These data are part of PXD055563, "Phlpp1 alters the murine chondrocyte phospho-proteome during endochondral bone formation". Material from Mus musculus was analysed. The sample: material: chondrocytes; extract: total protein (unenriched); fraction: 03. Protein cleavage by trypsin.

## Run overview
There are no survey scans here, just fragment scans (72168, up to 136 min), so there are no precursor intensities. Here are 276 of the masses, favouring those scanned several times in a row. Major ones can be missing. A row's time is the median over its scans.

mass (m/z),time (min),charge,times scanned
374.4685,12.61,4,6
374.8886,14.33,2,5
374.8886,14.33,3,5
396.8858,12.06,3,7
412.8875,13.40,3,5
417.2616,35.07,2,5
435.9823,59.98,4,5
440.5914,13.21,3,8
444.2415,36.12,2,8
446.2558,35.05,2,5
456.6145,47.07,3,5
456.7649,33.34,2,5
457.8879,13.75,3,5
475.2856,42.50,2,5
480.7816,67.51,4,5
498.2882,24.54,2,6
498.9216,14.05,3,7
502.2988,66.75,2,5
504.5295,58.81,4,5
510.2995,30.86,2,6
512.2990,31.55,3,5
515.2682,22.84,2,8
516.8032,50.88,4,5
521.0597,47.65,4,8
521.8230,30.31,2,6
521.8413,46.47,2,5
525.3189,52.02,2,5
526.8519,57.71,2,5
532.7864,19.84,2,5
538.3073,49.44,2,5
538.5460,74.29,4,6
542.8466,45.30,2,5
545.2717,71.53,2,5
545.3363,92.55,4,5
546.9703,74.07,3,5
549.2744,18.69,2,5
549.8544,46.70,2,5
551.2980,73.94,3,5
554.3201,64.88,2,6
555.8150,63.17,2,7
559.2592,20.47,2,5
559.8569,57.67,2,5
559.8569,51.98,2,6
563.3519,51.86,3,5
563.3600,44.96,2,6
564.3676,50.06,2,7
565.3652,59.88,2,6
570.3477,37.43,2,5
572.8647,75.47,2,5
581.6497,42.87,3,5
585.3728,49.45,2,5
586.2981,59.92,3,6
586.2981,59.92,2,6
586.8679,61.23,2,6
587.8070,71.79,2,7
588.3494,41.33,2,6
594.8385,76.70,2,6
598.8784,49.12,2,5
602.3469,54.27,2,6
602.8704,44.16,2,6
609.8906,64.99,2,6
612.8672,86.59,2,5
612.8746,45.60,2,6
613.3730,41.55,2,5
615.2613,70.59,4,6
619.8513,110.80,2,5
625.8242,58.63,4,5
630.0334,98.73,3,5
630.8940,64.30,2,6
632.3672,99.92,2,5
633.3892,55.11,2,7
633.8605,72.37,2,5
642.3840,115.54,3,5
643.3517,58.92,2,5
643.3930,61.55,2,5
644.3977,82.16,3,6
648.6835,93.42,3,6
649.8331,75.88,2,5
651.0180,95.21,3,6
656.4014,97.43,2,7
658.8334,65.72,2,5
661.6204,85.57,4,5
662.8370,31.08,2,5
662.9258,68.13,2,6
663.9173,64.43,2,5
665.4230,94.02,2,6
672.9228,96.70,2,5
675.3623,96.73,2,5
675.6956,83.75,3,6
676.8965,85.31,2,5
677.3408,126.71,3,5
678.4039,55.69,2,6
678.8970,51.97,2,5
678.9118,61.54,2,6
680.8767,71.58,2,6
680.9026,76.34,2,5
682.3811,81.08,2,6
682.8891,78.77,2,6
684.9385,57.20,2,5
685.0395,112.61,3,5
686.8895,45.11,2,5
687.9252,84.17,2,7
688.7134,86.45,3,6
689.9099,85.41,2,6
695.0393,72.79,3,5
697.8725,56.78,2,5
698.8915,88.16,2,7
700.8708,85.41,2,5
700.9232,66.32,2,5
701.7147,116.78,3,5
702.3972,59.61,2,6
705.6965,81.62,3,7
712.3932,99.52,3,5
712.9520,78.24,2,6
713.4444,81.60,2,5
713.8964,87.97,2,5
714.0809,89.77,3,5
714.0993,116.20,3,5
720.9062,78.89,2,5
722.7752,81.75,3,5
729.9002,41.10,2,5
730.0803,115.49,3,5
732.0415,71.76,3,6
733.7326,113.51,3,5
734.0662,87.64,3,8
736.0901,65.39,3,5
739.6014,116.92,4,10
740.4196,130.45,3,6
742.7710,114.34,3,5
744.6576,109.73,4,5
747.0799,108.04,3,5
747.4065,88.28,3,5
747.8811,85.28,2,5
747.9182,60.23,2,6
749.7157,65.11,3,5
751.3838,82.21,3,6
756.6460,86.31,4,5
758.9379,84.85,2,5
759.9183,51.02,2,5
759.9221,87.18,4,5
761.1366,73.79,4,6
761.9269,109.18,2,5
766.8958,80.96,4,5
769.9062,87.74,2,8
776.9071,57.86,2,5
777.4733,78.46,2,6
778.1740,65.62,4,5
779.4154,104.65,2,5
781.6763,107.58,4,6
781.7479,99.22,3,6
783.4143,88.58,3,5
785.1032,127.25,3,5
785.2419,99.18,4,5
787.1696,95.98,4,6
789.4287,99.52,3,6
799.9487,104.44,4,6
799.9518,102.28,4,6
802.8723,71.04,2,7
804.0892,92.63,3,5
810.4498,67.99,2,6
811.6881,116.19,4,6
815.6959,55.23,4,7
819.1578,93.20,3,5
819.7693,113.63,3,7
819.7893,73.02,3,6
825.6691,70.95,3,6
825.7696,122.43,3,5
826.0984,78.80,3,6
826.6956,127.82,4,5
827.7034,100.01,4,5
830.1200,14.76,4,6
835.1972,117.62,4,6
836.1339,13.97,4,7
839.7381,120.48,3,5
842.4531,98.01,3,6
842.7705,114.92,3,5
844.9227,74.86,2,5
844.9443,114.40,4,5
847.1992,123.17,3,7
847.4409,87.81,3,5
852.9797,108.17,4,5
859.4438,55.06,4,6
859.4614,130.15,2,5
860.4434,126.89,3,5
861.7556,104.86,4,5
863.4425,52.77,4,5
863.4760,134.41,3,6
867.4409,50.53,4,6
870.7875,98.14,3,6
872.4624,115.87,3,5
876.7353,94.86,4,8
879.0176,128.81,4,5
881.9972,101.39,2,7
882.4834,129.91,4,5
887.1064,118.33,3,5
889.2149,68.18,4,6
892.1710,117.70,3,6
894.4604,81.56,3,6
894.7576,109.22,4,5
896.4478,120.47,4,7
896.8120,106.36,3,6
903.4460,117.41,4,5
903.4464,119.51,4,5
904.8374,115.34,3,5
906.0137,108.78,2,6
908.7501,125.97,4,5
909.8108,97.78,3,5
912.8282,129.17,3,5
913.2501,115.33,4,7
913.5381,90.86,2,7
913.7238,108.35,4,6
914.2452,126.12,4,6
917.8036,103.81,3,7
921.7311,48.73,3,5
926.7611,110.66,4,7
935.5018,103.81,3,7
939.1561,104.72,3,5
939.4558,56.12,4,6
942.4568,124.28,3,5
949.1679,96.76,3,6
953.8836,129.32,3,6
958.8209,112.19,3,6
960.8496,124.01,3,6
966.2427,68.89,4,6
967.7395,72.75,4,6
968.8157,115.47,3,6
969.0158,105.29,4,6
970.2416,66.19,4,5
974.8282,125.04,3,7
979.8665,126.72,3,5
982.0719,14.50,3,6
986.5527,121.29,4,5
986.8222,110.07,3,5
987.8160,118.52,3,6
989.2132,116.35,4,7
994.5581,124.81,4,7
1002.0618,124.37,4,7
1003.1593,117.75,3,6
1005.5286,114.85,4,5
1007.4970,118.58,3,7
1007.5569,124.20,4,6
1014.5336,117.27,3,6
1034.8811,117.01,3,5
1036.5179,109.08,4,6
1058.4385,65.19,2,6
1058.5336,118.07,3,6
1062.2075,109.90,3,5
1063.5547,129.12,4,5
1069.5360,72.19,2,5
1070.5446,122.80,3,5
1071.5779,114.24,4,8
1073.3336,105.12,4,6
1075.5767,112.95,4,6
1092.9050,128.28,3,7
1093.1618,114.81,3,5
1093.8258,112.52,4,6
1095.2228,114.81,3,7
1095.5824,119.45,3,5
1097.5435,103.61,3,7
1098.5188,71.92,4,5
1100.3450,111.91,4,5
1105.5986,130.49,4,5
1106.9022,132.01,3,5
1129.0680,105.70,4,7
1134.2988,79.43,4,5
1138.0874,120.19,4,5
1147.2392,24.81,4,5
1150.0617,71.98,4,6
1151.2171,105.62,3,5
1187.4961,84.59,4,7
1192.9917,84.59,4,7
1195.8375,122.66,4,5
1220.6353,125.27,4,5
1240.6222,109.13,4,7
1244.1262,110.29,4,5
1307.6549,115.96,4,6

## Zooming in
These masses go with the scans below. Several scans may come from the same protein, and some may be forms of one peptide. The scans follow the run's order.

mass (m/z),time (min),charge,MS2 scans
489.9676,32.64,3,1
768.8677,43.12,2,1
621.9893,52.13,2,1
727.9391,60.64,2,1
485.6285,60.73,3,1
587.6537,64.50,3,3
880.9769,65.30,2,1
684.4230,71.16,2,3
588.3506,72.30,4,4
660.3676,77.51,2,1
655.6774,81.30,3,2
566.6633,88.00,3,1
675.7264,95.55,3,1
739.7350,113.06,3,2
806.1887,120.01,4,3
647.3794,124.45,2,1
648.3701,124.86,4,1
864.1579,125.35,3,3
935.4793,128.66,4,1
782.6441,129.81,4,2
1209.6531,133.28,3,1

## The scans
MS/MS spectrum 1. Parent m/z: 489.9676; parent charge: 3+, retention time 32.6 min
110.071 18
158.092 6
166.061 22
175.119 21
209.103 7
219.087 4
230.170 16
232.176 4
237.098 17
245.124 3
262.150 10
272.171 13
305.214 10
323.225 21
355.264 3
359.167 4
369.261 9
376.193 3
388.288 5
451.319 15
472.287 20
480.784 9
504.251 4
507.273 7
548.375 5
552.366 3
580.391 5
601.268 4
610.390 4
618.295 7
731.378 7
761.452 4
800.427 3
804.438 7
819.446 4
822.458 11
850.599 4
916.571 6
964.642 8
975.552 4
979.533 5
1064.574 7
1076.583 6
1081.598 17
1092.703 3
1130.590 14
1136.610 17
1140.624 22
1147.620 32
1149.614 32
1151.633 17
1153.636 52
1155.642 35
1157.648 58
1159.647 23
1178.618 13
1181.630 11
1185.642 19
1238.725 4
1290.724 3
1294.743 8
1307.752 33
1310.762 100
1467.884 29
Leading candidate: [TMTpro]-K[TMTpro]LNQNSR, probable
Peak labels:
* 1467.884 = precursor
* 175.119 = y1
* 262.150 = y2
* 305.214 = cleaved tag
* 369.261 = b1^2
* 964.642 = b3
* 618.295 = y5
* 731.378 = y6
* 158.092 = y1-NH3
* 601.268 = y5-NH3
* 850.599 = b2
* 504.251 = y4
* 359.167 = y3-NH3
* 1092.703 = b4
* 376.193 = y3
* 245.124 = y2-NH3

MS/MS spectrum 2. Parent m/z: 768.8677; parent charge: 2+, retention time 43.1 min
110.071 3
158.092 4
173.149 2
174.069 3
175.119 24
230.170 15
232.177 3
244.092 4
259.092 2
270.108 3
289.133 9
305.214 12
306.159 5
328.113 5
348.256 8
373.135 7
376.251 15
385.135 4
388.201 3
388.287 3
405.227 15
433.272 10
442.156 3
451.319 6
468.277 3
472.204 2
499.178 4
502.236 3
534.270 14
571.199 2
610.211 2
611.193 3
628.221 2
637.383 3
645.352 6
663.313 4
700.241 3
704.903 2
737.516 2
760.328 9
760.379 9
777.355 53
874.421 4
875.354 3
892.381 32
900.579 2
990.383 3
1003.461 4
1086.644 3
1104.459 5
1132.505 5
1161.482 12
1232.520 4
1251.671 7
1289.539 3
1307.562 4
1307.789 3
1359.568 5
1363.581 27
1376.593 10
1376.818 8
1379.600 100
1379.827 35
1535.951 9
Leading candidate: [TMTpro]-AGPDDNEEVMR, confident
Peak labels:
* 777.355 = y6
* 892.381 = y7
* 175.119 = y1
* 405.227 = y3
* 376.251 = b1
* 534.270 = y4
* 1161.482 = y10
* 305.214 = cleaved tag
* 433.272 = b2
* 760.379 = b5
* 760.328 = y6-NH3
* 289.133 = y2-NH3
* 348.256 = a1
* 373.135 = internal-NEE
* 645.352 = b4
* 1104.459 = y9
* 306.159 = y2
* 1132.505 = b8
* 328.113 = internal-PDD
* 385.135 = internal-GPDD
* 874.421 = b6
* 244.092 = internal-NE
* 663.313 = y5
* 1003.461 = b7
* 158.092 = y1-NH3
* 875.354 = y7-NH3
* 388.201 = y3-NH3
* 270.108 = internal-GPD
* 700.241 = internal-PDDNEE
* 990.383 = y8-NH3
* 442.156 = internal-PDDN
* 571.199 = internal-PDDNE
* 472.204 = internal-NEEV
* 259.092 = internal-EE

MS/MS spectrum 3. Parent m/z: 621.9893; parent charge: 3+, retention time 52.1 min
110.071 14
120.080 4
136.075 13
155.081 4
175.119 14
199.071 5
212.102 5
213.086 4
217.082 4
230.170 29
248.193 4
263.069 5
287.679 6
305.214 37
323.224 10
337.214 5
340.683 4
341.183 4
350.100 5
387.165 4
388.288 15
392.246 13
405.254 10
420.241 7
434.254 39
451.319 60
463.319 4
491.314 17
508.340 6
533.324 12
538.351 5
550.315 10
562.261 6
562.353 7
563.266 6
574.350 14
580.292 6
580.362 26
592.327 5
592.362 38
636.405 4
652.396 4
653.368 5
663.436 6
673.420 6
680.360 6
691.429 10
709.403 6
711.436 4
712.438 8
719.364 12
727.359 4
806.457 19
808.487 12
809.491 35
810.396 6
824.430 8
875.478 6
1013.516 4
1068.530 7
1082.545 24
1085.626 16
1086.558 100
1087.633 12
Leading candidate: [TMTpro]-SVTVDSM[Oxidation]DEEK[TMTpro], confident
Peak labels:
* 451.319 = y1
* 592.362 = b3
* 305.214 = cleaved tag
* 580.362 = y2
* 806.457 = b5
* 491.314 = b2
* 574.350 = b3-H2O
* 392.246 = b1
* 691.429 = b4
* 824.430 = y4
* 562.353 = y2-H2O
* 875.478 = b6-H2O
* 673.420 = b4-H2O
* 709.403 = y3
* 663.436 = a4
* 350.100 = internal-DSM[Oxidation]
* 463.319 = a2

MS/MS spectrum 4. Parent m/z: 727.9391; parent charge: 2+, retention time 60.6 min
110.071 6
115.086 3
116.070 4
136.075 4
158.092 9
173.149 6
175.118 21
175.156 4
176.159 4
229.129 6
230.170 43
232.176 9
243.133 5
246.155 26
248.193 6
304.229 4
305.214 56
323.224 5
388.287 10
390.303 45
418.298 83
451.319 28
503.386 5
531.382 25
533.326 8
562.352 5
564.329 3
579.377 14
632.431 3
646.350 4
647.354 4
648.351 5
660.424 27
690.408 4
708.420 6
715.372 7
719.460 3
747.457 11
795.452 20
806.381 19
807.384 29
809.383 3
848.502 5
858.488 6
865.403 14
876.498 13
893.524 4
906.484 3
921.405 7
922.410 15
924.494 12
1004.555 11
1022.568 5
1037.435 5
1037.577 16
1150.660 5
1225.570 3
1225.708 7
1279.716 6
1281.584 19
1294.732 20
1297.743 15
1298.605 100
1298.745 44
Leading candidate: [TMTpro]-IIESEQK[TMTpro], confident
Peak labels:
* 418.298 = b1
* 305.214 = cleaved tag
* 390.303 = a1
* 451.319 = y1
* 660.424 = b3
* 531.382 = b2
* 795.452 = y4
* 1037.577 = y6
* 579.377 = y2
* 876.498 = b5
* 924.494 = y5
* 1004.555 = b6
* 747.457 = b4
* 708.420 = y3
* 858.488 = b5-H2O
* 848.502 = a5
* 562.352 = y2-NH3
* 503.386 = a2
* 690.408 = y3-H2O
* 719.460 = a4
* 906.484 = y5-H2O
* 632.431 = a3

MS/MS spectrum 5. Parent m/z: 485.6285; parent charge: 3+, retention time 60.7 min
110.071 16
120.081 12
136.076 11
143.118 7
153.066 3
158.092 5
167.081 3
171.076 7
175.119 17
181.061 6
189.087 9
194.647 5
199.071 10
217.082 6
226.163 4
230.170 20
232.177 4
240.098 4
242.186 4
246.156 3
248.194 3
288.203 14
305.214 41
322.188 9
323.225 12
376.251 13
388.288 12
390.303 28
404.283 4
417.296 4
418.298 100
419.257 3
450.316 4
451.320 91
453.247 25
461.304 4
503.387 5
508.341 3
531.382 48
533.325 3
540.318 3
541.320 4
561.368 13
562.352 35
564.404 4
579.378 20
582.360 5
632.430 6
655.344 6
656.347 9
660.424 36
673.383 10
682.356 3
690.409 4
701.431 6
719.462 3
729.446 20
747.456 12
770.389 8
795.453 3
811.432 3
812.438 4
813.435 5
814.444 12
Same neutral mass as scan 4, in a different charge state and at about the same time. Shared peaks include scan 4's b1, b2, b3, b4, y1, y2 and y4.
Leading candidate: [TMTpro]-IIESEQK[TMTpro], confident
Peak labels:
* 418.298 = b1
* 451.320 = y1
* 531.382 = b2
* 305.214 = cleaved tag
* 660.424 = b3
* 562.352 = y2-NH3
* 390.303 = a1
* 729.446 = b4-H2O
* 579.378 = y2
* 561.368 = y2-H2O
* 747.456 = b4
* 199.071 = internal-ES-H2O
* 189.087 = internal-ES-CO
* 217.082 = internal-ES
* 632.430 = a3
* 503.387 = a2
* 226.163 = y1^2
* 690.409 = y3-H2O
* 795.453 = y4
* 719.462 = a4

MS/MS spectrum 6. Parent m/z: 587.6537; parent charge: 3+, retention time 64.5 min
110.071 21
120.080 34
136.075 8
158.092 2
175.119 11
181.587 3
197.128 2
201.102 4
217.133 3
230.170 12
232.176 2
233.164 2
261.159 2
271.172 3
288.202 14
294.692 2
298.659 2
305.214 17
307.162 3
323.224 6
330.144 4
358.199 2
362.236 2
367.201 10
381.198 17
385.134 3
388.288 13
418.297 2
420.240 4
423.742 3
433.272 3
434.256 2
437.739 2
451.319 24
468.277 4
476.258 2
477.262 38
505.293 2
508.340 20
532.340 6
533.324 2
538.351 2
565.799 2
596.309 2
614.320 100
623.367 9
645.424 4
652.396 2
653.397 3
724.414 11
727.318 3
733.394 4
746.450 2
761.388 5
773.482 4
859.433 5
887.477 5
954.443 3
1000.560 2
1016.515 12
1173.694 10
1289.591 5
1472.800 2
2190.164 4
Leading candidate: [TMTpro]-GDHFLYTN[Deamidated]GK[TMTpro], confident
Peak labels:
* 614.320 = b3
* 477.262 = b2
* 120.080 = immonium F
* 451.319 = y1
* 110.071 = immonium H
* 508.340 = y2
* 305.214 = cleaved tag
* 381.198 = b4^2
* 724.414 = y4
* 623.367 = y3
* 136.075 = immonium Y
* 887.477 = y5
* 761.388 = b4
* 733.394 = a4
* 233.164 = internal-FL-CO
* 437.739 = b5^2
* 298.659 = b3-H2O^2
* 261.159 = internal-FL
* 1000.560 = y6
* 362.236 = b1
* 596.309 = b3-H2O

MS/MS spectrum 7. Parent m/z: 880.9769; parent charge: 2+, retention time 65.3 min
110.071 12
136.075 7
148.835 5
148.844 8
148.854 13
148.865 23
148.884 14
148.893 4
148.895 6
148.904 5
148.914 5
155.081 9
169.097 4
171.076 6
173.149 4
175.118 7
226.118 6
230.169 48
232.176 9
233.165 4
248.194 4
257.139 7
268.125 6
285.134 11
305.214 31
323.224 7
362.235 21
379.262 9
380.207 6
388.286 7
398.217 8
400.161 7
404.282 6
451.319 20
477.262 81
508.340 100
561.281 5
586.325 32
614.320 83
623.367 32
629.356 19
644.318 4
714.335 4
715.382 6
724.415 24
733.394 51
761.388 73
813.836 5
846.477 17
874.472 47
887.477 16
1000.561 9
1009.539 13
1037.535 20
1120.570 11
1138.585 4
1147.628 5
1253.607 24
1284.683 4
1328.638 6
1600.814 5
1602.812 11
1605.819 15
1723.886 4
Same neutral mass as scan 6, in a different charge state. Recurring here: that scan's b3, b4, y1, y2, y3, y4, y5 and y6.
Leading candidate: [TMTpro]-GDHFLYTN[Deamidated]GK[TMTpro], confident
Peak labels:
* 508.340 = y2
* 614.320 = b3
* 477.262 = b2
* 761.388 = b4
* 733.394 = a4
* 874.472 = b5
* 586.325 = a3
* 623.367 = y3
* 305.214 = cleaved tag
* 724.415 = y4
* 1253.607 = b8
* 362.235 = b1
* 451.319 = y1
* 1037.535 = b6
* 846.477 = a5
* 887.477 = y5
* 1009.539 = a6
* 110.071 = immonium H
* 285.134 = internal-HF
* 1120.570 = b7-H2O
* 1000.561 = y6
* 398.217 = internal-HFL
* 136.075 = immonium Y
* 400.161 = internal-DHF
* 257.139 = internal-HF-CO
* 1147.628 = y7
* 561.281 = internal-HFLY
* 1284.683 = y8
* 1138.585 = b7

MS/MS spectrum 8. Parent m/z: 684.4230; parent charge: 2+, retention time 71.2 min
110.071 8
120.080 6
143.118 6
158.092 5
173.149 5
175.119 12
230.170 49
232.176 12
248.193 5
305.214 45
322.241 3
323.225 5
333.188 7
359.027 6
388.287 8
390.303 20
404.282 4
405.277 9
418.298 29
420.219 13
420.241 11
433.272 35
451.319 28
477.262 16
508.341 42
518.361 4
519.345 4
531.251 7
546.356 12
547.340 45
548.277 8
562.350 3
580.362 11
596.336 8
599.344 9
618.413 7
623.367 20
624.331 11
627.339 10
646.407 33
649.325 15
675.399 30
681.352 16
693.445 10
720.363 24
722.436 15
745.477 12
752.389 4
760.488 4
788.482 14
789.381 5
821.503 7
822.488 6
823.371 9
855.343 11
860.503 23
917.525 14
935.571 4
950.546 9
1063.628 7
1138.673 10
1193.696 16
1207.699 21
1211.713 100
Leading candidate: [TMTpro]-IEVVDGK[TMTpro], confident
Peak labels:
* 305.214 = cleaved tag
* 547.340 = b2
* 508.341 = y2
* 646.407 = b3
* 418.298 = b1
* 451.319 = y1
* 860.503 = b5
* 623.367 = y3
* 390.303 = a1
* 722.436 = y4
* 917.525 = b6
* 745.477 = b4
* 950.546 = y6
* 821.503 = y5
* 618.413 = a3
* 519.345 = a2

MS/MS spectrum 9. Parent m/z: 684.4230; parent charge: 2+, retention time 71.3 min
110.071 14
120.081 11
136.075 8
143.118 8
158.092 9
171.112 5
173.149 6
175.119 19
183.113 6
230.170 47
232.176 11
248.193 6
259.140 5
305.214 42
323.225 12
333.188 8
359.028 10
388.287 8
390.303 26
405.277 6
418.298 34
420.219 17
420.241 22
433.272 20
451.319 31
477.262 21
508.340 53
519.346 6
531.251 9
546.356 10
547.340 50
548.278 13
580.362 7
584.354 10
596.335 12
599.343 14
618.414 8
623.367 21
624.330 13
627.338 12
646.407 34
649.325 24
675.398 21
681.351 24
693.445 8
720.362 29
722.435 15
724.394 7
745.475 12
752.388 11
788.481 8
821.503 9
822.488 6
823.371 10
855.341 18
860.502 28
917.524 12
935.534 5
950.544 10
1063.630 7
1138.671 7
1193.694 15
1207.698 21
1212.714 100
Same precursor as scan 8 and at about the same time. The peaks in common include that scan's b5, b6, y1, y2, y3, y4, y5 and y6.
Leading candidate: [TMTpro]-IEVVDGK[TMTpro], confident
Peak labels:
* 508.340 = y2
* 547.340 = b2
* 305.214 = cleaved tag
* 418.298 = b1
* 646.407 = b3
* 451.319 = y1
* 860.502 = b5
* 390.303 = a1
* 623.367 = y3
* 722.435 = y4
* 917.524 = b6
* 745.475 = b4
* 950.544 = y6
* 821.503 = y5
* 618.414 = a3
* 519.346 = a2

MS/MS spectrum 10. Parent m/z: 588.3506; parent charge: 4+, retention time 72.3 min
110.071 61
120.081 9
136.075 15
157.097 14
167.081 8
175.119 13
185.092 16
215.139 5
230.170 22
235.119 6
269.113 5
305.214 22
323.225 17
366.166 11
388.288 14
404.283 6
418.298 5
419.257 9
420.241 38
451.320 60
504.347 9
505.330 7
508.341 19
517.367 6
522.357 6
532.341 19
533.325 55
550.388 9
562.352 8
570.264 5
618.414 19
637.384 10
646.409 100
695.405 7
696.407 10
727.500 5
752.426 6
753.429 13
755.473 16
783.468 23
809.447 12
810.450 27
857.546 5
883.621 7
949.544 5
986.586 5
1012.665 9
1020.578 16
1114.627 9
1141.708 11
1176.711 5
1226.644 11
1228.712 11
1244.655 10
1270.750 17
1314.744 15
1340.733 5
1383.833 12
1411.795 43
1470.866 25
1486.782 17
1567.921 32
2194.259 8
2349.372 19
Leading candidate: [TMTpro]-DLLHPSLEEEK[TMTpro]K[TMTpro], confident
Peak labels:
* 646.409 = b3
* 110.071 = immonium H
* 451.320 = y1
* 533.325 = b2
* 420.241 = b1
* 1567.921 = y8
* 1470.866 = y7
* 783.468 = b4
* 305.214 = cleaved tag
* 618.414 = a3
* 1270.750 = y5
* 755.473 = a4
* 185.092 = internal-PS
* 157.097 = internal-PS-CO
* 1383.833 = y6
* 1141.708 = y4
* 1012.665 = y3
* 167.081 = internal-PS-H2O
* 562.352 = y4-H2O^2
* 505.330 = a2
* 883.621 = y2
* 235.119 = internal-HP
* 949.544 = b6-H2O

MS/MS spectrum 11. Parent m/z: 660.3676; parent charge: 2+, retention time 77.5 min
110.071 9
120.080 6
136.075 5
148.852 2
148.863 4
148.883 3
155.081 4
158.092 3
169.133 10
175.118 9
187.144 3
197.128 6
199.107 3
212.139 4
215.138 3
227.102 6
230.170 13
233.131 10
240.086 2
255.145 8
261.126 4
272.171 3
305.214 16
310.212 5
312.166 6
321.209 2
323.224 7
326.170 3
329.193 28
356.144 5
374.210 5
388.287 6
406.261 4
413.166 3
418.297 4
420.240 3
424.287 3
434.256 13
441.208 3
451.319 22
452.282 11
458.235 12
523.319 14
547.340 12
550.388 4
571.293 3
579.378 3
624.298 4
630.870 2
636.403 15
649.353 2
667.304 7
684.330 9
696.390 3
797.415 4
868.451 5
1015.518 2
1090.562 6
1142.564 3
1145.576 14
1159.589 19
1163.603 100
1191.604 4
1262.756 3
Leading candidate: [TMTpro]-FALPEEGPR, confident
Peak labels:
* 329.193 = y3
* 305.214 = cleaved tag
* 636.403 = b3
* 523.319 = b2
* 458.235 = y4
* 452.282 = b1
* 684.330 = y6
* 175.118 = y1
* 255.145 = y2-NH3
* 667.304 = y6-NH3
* 120.080 = immonium F
* 312.166 = y3-NH3
* 868.451 = y8
* 356.144 = internal-PEE
* 797.415 = y7
* 158.092 = y1-NH3
* 424.287 = a1
* 413.166 = internal-PEEG
* 272.171 = y2
* 441.208 = y4-NH3

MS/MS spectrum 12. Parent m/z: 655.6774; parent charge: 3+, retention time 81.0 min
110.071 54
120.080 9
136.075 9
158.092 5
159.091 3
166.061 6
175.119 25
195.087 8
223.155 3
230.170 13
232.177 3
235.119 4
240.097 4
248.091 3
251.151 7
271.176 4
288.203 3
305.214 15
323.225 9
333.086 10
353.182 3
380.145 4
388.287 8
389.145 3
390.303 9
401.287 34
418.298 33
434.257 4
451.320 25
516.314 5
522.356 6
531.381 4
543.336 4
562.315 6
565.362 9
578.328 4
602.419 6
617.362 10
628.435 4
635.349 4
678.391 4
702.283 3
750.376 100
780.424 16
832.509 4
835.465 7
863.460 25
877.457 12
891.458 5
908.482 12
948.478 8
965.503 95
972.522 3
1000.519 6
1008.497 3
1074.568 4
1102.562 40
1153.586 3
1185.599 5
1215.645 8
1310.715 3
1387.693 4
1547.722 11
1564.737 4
Leading candidate: [TMTpro]-IC[Carbamidomethyl]GDIHGQYTDLLR, confident
Peak labels:
* 750.376 = b4
* 965.503 = y8
* 110.071 = immonium H
* 1102.562 = y9
* 401.287 = y3
* 418.298 = b1
* 175.119 = y1
* 863.460 = b5
* 780.424 = y6
* 305.214 = cleaved tag
* 908.482 = y7
* 1547.722 = y13
* 333.086 = internal-C[Carbamidomethyl]GD
* 617.362 = y5
* 136.075 = immonium Y
* 390.303 = a1
* 948.478 = y8-NH3
* 1215.645 = y10
* 195.087 = internal-HG
* 835.465 = a5
* 251.151 = internal-IH
* 1000.519 = b6
* 516.314 = y4
* 891.458 = y7-NH3
* 158.092 = y1-NH3
* 1185.599 = b8
* 578.328 = b2
* 1387.693 = y12
* 271.176 = y2-NH3
* 1564.737 = b11
* 635.349 = b3
* 380.145 = internal-YTD
* 288.203 = y2
* 972.522 = a6
* 223.155 = internal-IH-CO

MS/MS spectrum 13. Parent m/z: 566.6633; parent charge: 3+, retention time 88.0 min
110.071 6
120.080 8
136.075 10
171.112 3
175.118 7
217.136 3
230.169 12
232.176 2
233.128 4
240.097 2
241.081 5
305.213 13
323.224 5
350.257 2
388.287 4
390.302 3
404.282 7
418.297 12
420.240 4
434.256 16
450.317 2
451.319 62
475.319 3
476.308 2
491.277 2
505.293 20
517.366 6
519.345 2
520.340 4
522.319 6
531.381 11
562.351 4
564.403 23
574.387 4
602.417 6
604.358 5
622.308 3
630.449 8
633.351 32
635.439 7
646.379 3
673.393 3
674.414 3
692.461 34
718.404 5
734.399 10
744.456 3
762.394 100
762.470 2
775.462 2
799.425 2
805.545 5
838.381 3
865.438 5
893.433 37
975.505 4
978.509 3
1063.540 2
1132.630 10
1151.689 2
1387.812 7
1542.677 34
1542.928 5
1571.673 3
Leading candidate: [TMTpro]-EAQEMIGALK[TMTpro], confident
Peak labels:
* 762.394 = b4
* 451.319 = y1
* 893.433 = b5
* 692.461 = y4
* 633.351 = b3
* 564.403 = y2
* 505.293 = b2
* 434.256 = b1
* 305.213 = cleaved tag
* 734.399 = a4
* 635.439 = y3
* 865.438 = a5
* 805.545 = y5
* 171.112 = internal-IG
* 1063.540 = b7

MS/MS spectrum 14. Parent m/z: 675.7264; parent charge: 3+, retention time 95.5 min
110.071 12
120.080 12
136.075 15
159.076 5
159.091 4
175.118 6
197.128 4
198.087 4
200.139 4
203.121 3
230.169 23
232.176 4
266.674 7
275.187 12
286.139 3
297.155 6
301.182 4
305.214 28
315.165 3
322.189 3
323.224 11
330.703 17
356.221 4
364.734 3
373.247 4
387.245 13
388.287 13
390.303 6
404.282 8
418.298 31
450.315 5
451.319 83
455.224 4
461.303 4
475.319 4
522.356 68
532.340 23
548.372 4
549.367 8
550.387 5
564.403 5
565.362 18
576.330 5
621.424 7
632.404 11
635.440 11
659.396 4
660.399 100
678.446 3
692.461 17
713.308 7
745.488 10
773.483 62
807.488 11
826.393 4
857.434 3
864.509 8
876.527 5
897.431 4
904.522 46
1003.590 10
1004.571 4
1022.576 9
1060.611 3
Leading candidate: [TMTpro]-LNQIMVGTGN[Deamidated]GLAK[TMTpro], confident
Peak labels:
* 660.399 = b3
* 451.319 = y1
* 522.356 = y2
* 773.483 = b4
* 904.522 = b5
* 418.298 = b1
* 305.214 = cleaved tag
* 532.340 = b2
* 692.461 = y4
* 635.440 = y3
* 632.404 = a3
* 807.488 = y5
* 1003.590 = b6
* 745.488 = a4
* 1022.576 = y8
* 864.509 = y6
* 390.303 = a1
* 876.527 = a5
* 159.076 = internal-GT
* 1004.571 = y8-H2O
* 315.165 = internal-VGTG
* 286.139 = internal-N[Deamidated]GL
* 1060.611 = b7

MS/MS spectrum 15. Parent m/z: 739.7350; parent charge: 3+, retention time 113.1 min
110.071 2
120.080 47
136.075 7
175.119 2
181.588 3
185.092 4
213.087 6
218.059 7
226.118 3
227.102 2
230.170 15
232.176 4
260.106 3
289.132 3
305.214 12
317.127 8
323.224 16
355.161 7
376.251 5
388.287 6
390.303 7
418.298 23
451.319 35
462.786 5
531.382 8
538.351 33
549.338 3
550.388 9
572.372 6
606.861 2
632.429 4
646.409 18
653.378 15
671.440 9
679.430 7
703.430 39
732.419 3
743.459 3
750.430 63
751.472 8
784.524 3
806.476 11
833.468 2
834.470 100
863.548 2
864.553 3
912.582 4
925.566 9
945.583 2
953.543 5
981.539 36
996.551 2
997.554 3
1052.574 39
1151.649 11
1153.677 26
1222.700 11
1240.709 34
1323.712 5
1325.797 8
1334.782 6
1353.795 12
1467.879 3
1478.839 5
Leading candidate: [TMTpro]-ILDGMFAVC[Carbamidomethyl]GVPDSK[TMTpro], confident
Peak labels:
* 834.470 = b5
* 750.430 = y4
* 120.080 = immonium F
* 1052.574 = b7
* 703.430 = b4
* 981.539 = b6
* 451.319 = y1
* 538.351 = y2
* 418.298 = b1
* 646.409 = b3
* 653.378 = y3
* 305.214 = cleaved tag
* 806.476 = a5
* 1151.649 = b8
* 531.382 = b2
* 317.127 = internal-VC[Carbamidomethyl]G
* 218.059 = internal-C[Carbamidomethyl]G
* 390.303 = a1
* 213.087 = internal-PD
* 953.543 = a6
* 185.092 = internal-PD-CO
* 732.419 = y4-H2O
* 260.106 = internal-VC[Carbamidomethyl]

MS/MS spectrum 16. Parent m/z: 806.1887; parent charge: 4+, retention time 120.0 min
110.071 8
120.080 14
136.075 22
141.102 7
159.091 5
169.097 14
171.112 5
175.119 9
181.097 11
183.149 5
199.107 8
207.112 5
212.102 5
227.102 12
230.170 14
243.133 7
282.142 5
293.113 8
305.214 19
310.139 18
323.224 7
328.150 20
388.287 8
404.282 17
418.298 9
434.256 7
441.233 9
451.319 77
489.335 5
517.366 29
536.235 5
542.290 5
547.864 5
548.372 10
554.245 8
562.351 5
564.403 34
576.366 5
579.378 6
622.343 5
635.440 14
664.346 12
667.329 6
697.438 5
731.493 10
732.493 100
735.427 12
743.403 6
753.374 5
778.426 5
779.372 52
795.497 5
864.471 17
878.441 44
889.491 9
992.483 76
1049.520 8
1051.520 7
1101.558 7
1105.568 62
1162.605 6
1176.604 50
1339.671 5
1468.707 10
Leading candidate: [TMTpro]-ETEDVNLAYEILEPEPTEIPALK[TMTpro], confident
Peak labels:
* 732.493 = y4
* 451.319 = y1
* 992.483 = b6
* 1105.568 = b7
* 779.372 = b4
* 1176.604 = b8
* 878.441 = b5
* 564.403 = y2
* 136.075 = immonium Y
* 328.150 = internal-EPT
* 305.214 = cleaved tag
* 310.139 = internal-EPT-H2O
* 635.440 = y3
* 169.097 = internal-PA
* 227.102 = internal-EP
* 664.346 = b3
* 181.097 = internal-PT-H2O
* 1468.707 = b10
* 441.233 = internal-PTEI
* 293.113 = internal-YE
* 554.245 = internal-PEPTE
* 199.107 = internal-PT
* 141.102 = internal-PA-CO
* 434.256 = b1
* 243.133 = internal-EI
* 667.329 = internal-PEPTEI
* 171.112 = internal-PT-CO
* 1339.671 = b9

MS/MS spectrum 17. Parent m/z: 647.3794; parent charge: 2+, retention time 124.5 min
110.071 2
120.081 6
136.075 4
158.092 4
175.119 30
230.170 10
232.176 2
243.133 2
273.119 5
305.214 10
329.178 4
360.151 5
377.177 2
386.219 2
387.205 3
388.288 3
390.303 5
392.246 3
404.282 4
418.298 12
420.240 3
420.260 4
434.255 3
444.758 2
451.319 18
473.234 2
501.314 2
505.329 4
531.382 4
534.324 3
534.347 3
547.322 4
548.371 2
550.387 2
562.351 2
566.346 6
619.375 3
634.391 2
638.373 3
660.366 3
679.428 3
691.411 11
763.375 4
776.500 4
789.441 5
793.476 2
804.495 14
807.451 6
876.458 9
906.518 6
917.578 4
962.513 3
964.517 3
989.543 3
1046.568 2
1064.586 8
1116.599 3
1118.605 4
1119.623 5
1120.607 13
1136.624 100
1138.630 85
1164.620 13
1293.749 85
Leading candidate: [TMTpro]-LLCGLLSDR, confident
Peak labels:
* 1293.749 = precursor
* 175.119 = y1
* 804.495 = b5
* 418.298 = b1
* 691.411 = b4
* 305.214 = cleaved tag
* 876.458 = y8
* 390.303 = a1
* 273.119 = y2-NH3
* 360.151 = y3-NH3
* 531.382 = b2
* 776.500 = a5
* 763.375 = y7
* 158.092 = y1-NH3
* 917.578 = b6
* 660.366 = y6
* 387.205 = internal-LCGL
* 638.373 = precursor-H2O^2
* 377.177 = y3
* 473.234 = y4-NH3
* 634.391 = b3

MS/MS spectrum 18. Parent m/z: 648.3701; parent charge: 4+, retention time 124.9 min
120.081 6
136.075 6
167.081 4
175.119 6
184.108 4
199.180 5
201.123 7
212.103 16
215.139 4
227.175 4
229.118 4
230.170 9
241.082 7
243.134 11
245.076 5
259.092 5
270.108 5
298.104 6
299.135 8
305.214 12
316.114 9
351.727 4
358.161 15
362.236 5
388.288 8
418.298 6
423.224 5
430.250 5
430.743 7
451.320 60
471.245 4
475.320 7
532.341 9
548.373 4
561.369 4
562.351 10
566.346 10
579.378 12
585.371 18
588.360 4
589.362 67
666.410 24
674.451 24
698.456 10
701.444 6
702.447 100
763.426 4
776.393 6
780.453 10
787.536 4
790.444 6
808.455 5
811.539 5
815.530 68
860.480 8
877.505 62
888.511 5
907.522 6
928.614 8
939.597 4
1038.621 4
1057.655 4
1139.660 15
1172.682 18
Leading candidate: [TMTpro]-GLGGILLEDIEEGLPNSQK[TMTpro], confident
Peak labels:
* 702.447 = b5
* 815.530 = b6
* 589.362 = b4
* 877.505 = y5
* 451.320 = y1
* 674.451 = a5
* 666.410 = y3
* 1172.682 = b9
* 212.103 = internal-PN
* 358.161 = internal-LED
* 579.378 = y2
* 305.214 = cleaved tag
* 243.134 = internal-LE
* 780.453 = y4
* 562.351 = y2-NH3
* 532.341 = b3
* 316.114 = internal-EEG
* 860.480 = y5-NH3
* 299.135 = internal-PNS
* 928.614 = b7
* 475.320 = b2
* 241.082 = internal-EE-H2O
* 201.123 = internal-DI-CO
* 430.743 = y5-NH3^2
* 298.104 = internal-EEG-H2O
* 199.180 = internal-IL-CO
* 430.250 = y5-H2O^2
* 245.076 = internal-ED
* 362.236 = b1
* 259.092 = internal-EE
* 763.426 = y4-NH3
* 471.245 = internal-LLED
* 215.139 = internal-LE-CO
* 227.175 = internal-IL
* 561.369 = y2-H2O
* 229.118 = internal-DI
* 787.536 = a6
* 184.108 = internal-PN-CO
* 1057.655 = b8

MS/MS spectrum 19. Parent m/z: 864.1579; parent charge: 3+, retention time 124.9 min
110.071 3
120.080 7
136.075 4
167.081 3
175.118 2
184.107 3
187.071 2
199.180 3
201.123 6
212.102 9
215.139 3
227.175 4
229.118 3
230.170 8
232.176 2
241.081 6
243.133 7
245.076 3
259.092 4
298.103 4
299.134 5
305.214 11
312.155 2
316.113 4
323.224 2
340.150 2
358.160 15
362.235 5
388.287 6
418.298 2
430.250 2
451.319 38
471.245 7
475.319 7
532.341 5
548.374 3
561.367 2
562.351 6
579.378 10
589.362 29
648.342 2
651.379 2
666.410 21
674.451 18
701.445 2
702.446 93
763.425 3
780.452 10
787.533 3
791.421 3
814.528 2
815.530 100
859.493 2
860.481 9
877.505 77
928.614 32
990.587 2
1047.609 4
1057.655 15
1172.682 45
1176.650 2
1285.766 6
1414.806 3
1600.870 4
The same neutral mass as scan 18, at another charge and at about the same time. The peaks in common include that scan's b7, b8, b9, y1, y2, y3, y4 and y5.
Leading candidate: [TMTpro]-GLGGILLEDIEEGLPNSQK[TMTpro], confident
Peak labels:
* 815.530 = b6
* 702.446 = b5
* 877.505 = y5
* 1172.682 = b9
* 451.319 = y1
* 928.614 = b7
* 589.362 = b4
* 666.410 = y3
* 674.451 = a5
* 358.160 = internal-LED
* 1057.655 = b8
* 305.214 = cleaved tag
* 579.378 = y2
* 780.452 = y4
* 860.481 = y5-NH3
* 212.102 = internal-PN
* 471.245 = internal-LLED
* 243.133 = internal-LE
* 475.319 = b2
* 562.351 = y2-NH3
* 201.123 = internal-DI-CO
* 241.081 = internal-EE-H2O
* 1285.766 = b10
* 532.341 = b3
* 299.134 = internal-PNS
* 362.235 = b1
* 1047.609 = y7
* 227.175 = internal-IL
* 1600.870 = b13
* 298.103 = internal-EEG-H2O
* 316.113 = internal-EEG
* 259.092 = internal-EE
* 763.425 = y4-NH3
* 245.076 = internal-ED
* 1414.806 = b11
* 229.118 = internal-DI
* 787.533 = a6
* 199.180 = internal-IL-CO
* 215.139 = internal-LE-CO
* 184.107 = internal-PN-CO
* 990.587 = y6
* 430.250 = y5-H2O^2
* 1176.650 = y8
* 340.150 = internal-LED-H2O
* 859.493 = y5-H2O
* 561.367 = y2-H2O
* 187.071 = internal-EG

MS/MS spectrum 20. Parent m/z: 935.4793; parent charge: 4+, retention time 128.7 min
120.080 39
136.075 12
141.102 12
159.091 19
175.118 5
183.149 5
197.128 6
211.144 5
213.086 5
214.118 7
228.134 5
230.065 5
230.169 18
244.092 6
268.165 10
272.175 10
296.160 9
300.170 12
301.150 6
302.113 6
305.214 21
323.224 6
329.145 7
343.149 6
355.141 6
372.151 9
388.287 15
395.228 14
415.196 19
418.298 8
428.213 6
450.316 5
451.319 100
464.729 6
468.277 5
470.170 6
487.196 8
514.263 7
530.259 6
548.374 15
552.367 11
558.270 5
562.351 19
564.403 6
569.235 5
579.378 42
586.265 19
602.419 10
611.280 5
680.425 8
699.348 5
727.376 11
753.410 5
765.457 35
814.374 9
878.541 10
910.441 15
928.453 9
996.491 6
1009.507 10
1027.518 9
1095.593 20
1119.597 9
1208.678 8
Leading candidate: IWDVNVNSVVSTFPMGSNVLDQQLGC[Carbamidomethyl]LWQK[TMTpro], probable
Peak labels:
* 451.319 = y1
* 579.378 = y2
* 120.080 = immonium F
* 765.457 = y3
* 305.214 = cleaved tag
* 1095.593 = y6
* 562.351 = y2-NH3
* 159.091 = immonium W
* 415.196 = b3
* 586.265 = internal-PMGSNV
* 910.441 = b8-H2O
* 300.170 = b2
* 727.376 = b6
* 1009.507 = b9-H2O
* 878.541 = y4
* 272.175 = a2
* 1027.518 = b9
* 372.151 = internal-DQQ
* 928.453 = b8
* 1208.678 = y7
* 487.196 = internal-PMGSN
* 214.118 = internal-VN
* 329.145 = internal-DVN
* 514.263 = b4
* 244.092 = internal-DQ
* 301.150 = internal-VNS
* 428.213 = internal-DVNV
* 302.113 = internal-WD
* 611.280 = b5-NH3

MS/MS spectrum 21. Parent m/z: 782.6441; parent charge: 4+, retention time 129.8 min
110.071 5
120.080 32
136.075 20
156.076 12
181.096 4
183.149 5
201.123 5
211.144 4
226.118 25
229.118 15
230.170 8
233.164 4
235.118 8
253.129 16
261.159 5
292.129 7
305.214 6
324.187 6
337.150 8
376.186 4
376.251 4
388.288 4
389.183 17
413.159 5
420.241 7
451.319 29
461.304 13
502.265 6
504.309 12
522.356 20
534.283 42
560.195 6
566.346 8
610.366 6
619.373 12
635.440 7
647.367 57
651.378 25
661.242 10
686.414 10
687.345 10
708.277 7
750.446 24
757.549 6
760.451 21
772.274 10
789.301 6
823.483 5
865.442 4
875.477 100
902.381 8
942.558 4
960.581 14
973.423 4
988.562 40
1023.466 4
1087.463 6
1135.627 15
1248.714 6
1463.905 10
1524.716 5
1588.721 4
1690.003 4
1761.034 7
Leading candidate: [TMTpro]-DNIIDLFLYQPQYLNAIQTM[Oxidation]C[Carbamidomethyl]PH, confident
Peak labels:
* 875.477 = b5
* 647.367 = b3
* 534.283 = b2
* 988.562 = b6
* 120.080 = immonium F
* 226.118 = internal-QP
* 760.451 = b4
* 136.075 = immonium Y
* 389.183 = internal-YQP
* 253.129 = y2
* 229.118 = internal-ID
* 1135.627 = b7
* 619.373 = a3
* 156.076 = y1
* 661.242 = y5
* 687.345 = internal-PQYLNA
* 772.274 = y6-NH3
* 902.381 = y7
* 235.118 = y2-H2O
* 292.129 = internal-YQ
* 420.241 = b1
* 789.301 = y6
* 560.195 = y4
* 1087.463 = y9
* 1248.714 = b8
* 502.265 = internal-LYQP
* 305.214 = cleaved tag
* 201.123 = internal-ID-CO
* 261.159 = internal-LF
* 1524.716 = y13-CH4SO
* 413.159 = y3
* 110.071 = immonium H
* 973.423 = y8
* 376.186 = internal-DLF
* 1023.466 = y9-CH4SO
* 233.164 = internal-LF-CO
* 1588.721 = y13

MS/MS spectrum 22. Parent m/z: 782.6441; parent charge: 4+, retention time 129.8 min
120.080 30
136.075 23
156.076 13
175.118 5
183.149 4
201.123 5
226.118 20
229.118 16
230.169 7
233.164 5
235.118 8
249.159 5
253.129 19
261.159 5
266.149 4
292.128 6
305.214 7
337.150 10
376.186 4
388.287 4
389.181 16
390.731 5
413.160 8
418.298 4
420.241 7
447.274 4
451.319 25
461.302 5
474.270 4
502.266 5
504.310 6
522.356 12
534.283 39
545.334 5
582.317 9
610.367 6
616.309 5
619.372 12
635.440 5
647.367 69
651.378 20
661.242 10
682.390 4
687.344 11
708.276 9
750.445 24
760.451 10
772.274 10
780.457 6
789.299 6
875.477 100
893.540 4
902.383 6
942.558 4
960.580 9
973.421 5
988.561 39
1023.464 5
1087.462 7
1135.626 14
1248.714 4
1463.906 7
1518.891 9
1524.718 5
Same precursor as scan 21 and at about the same time. The peaks in common include that scan's y1, y2, y3, y5, y6, y7, y8 and y9.
Leading candidate: [TMTpro]-DNIIDLFLYQPQYLNAIQTM[Oxidation]C[Carbamidomethyl]PH, confident
Peak labels:
* 875.477 = b5
* 647.367 = b3
* 988.561 = b6
* 534.283 = b2
* 120.080 = immonium F
* 136.075 = immonium Y
* 226.118 = internal-QP
* 253.129 = y2
* 389.181 = internal-YQP
* 229.118 = internal-ID
* 1135.626 = b7
* 156.076 = y1
* 619.372 = a3
* 687.344 = internal-PQYLNA
* 760.451 = b4
* 661.242 = y5
* 772.274 = y6-NH3
* 235.118 = y2-H2O
* 413.160 = y3
* 420.241 = b1
* 305.214 = cleaved tag
* 1087.462 = y9
* 902.383 = y7
* 789.299 = y6
* 292.128 = internal-YQ
* 502.266 = internal-LYQP
* 201.123 = internal-ID-CO
* 616.309 = internal-PQYLN
* 1524.718 = y13-CH4SO
* 233.164 = internal-LF-CO
* 973.421 = y8
* 1023.464 = y9-CH4SO
* 261.159 = internal-LF
* 376.186 = internal-DLF
* 1248.714 = b8

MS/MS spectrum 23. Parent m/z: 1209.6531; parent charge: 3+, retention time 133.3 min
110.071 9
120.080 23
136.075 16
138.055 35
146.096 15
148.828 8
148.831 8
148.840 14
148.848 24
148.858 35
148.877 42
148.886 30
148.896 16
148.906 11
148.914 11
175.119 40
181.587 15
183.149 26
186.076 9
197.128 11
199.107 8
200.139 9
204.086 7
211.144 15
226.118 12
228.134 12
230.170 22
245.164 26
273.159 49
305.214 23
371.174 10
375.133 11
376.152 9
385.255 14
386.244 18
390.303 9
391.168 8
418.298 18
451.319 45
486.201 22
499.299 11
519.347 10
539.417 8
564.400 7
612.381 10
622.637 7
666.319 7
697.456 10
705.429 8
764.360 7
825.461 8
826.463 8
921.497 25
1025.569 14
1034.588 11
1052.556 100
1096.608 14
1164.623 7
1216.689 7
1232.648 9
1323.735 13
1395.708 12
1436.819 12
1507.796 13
Leading candidate: [TMTpro]-ITWSELSESGLPLC[Carbamidomethyl]DVVINLAGENILNPLR, probable
Peak labels:
* 175.119 = y1
* 921.497 = b5
* 305.214 = cleaved tag
* 486.201 = internal-PLC[Carbamidomethyl]D
* 418.298 = b1
* 1096.608 = y10
* 1025.569 = y9
* 385.255 = y3
* 1323.735 = y12
* 1507.796 = b11
* 1436.819 = y13
* 1034.588 = b6
* 499.299 = y4
* 375.133 = internal-C[Carbamidomethyl]DV
* 519.347 = b2
* 371.174 = internal-PLC[Carbamidomethyl]
* 612.381 = y5
* 390.303 = a1
* 1232.648 = b8-H2O
* 705.429 = b3

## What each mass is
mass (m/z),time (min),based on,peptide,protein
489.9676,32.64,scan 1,[TMTpro]-K[TMTpro]LNQNSR,Eif3e
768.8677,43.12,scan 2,[TMTpro]-AGPDDNEEVMR,Gtf2e1
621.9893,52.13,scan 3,[TMTpro]-SVTVDSM[Oxidation]DEEK[TMTpro],Gtf2e2
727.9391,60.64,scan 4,[TMTpro]-IIESEQK[TMTpro],Specc1l
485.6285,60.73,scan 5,[TMTpro]-IIESEQK[TMTpro],Specc1l
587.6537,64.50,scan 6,[TMTpro]-GDHFLYTN[Deamidated]GK[TMTpro],Wdr1
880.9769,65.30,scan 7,[TMTpro]-GDHFLYTN[Deamidated]GK[TMTpro],Wdr1
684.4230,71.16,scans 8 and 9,[TMTpro]-IEVVDGK[TMTpro],Gtf2e2
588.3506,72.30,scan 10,[TMTpro]-DLLHPSLEEEK[TMTpro]K[TMTpro],Rps27l
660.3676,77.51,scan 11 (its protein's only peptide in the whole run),[TMTpro]-FALPEEGPR,Nbr1 (rests on one peptide)
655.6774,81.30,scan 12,[TMTpro]-IC[Carbamidomethyl]GDIHGQYTDLLR,Ppp1cb
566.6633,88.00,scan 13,[TMTpro]-EAQEMIGALK[TMTpro],Specc1l
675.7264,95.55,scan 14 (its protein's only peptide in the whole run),[TMTpro]-LNQIMVGTGN[Deamidated]GLAK[TMTpro],Wdr70 (rests on one peptide)
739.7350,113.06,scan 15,[TMTpro]-ILDGMFAVC[Carbamidomethyl]GVPDSK[TMTpro],Hars1
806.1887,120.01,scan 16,[TMTpro]-ETEDVNLAYEILEPEPTEIPALK[TMTpro],Gtf2e1
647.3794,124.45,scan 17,[TMTpro]-LLCGLLSDR,Mif
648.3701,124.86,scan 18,[TMTpro]-GLGGILLEDIEEGLPNSQK[TMTpro],Gtf2e2
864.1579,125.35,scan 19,[TMTpro]-GLGGILLEDIEEGLPNSQK[TMTpro],Gtf2e2
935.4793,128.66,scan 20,IWDVNVNSVVSTFPMGSNVLDQQLGC[Carbamidomethyl]LWQK[TMTpro],Wdr1
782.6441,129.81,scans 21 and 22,[TMTpro]-DNIIDLFLYQPQYLNAIQTM[Oxidation]C[Carbamidomethyl]PH,Eif3e
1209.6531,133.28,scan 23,[TMTpro]-ITWSELSESGLPLC[Carbamidomethyl]DVVINLAGENILNPLR,Sdr39u1

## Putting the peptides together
- Scans 1, 21 and 22: 2 peptides of Eukaryotic translation initiation factor 3 subunit E (Eif3e, P60229). These scans cover residues 230-252 and 425-431 of its 445 residues.
- Scans 2 and 16: 2 peptides of General transcription factor IIE subunit 1 (Gtf2e1, Q9D0D5). These scans cover residues 193-215 and 313-323 of its 440 residues.
- Scans 3, 8, 9, 18 and 19: 3 peptides of General transcription factor IIE subunit 2 (Gtf2e2, Q9D902). These scans cover residues 131-137, 163-181 and 223-233 of its 292 residues.
- Scans 4, 5 and 13: 2 peptides of Cytospin-A (Specc1l, Q2KN98). These scans cover residues 530-539 and 548-554 of its 1118 residues.
- Scans 6, 7 and 20: 2 peptides of WD repeat-containing protein 1 (Wdr1, O88342). These scans cover residues 29-38 and 260-289 of its 606 residues.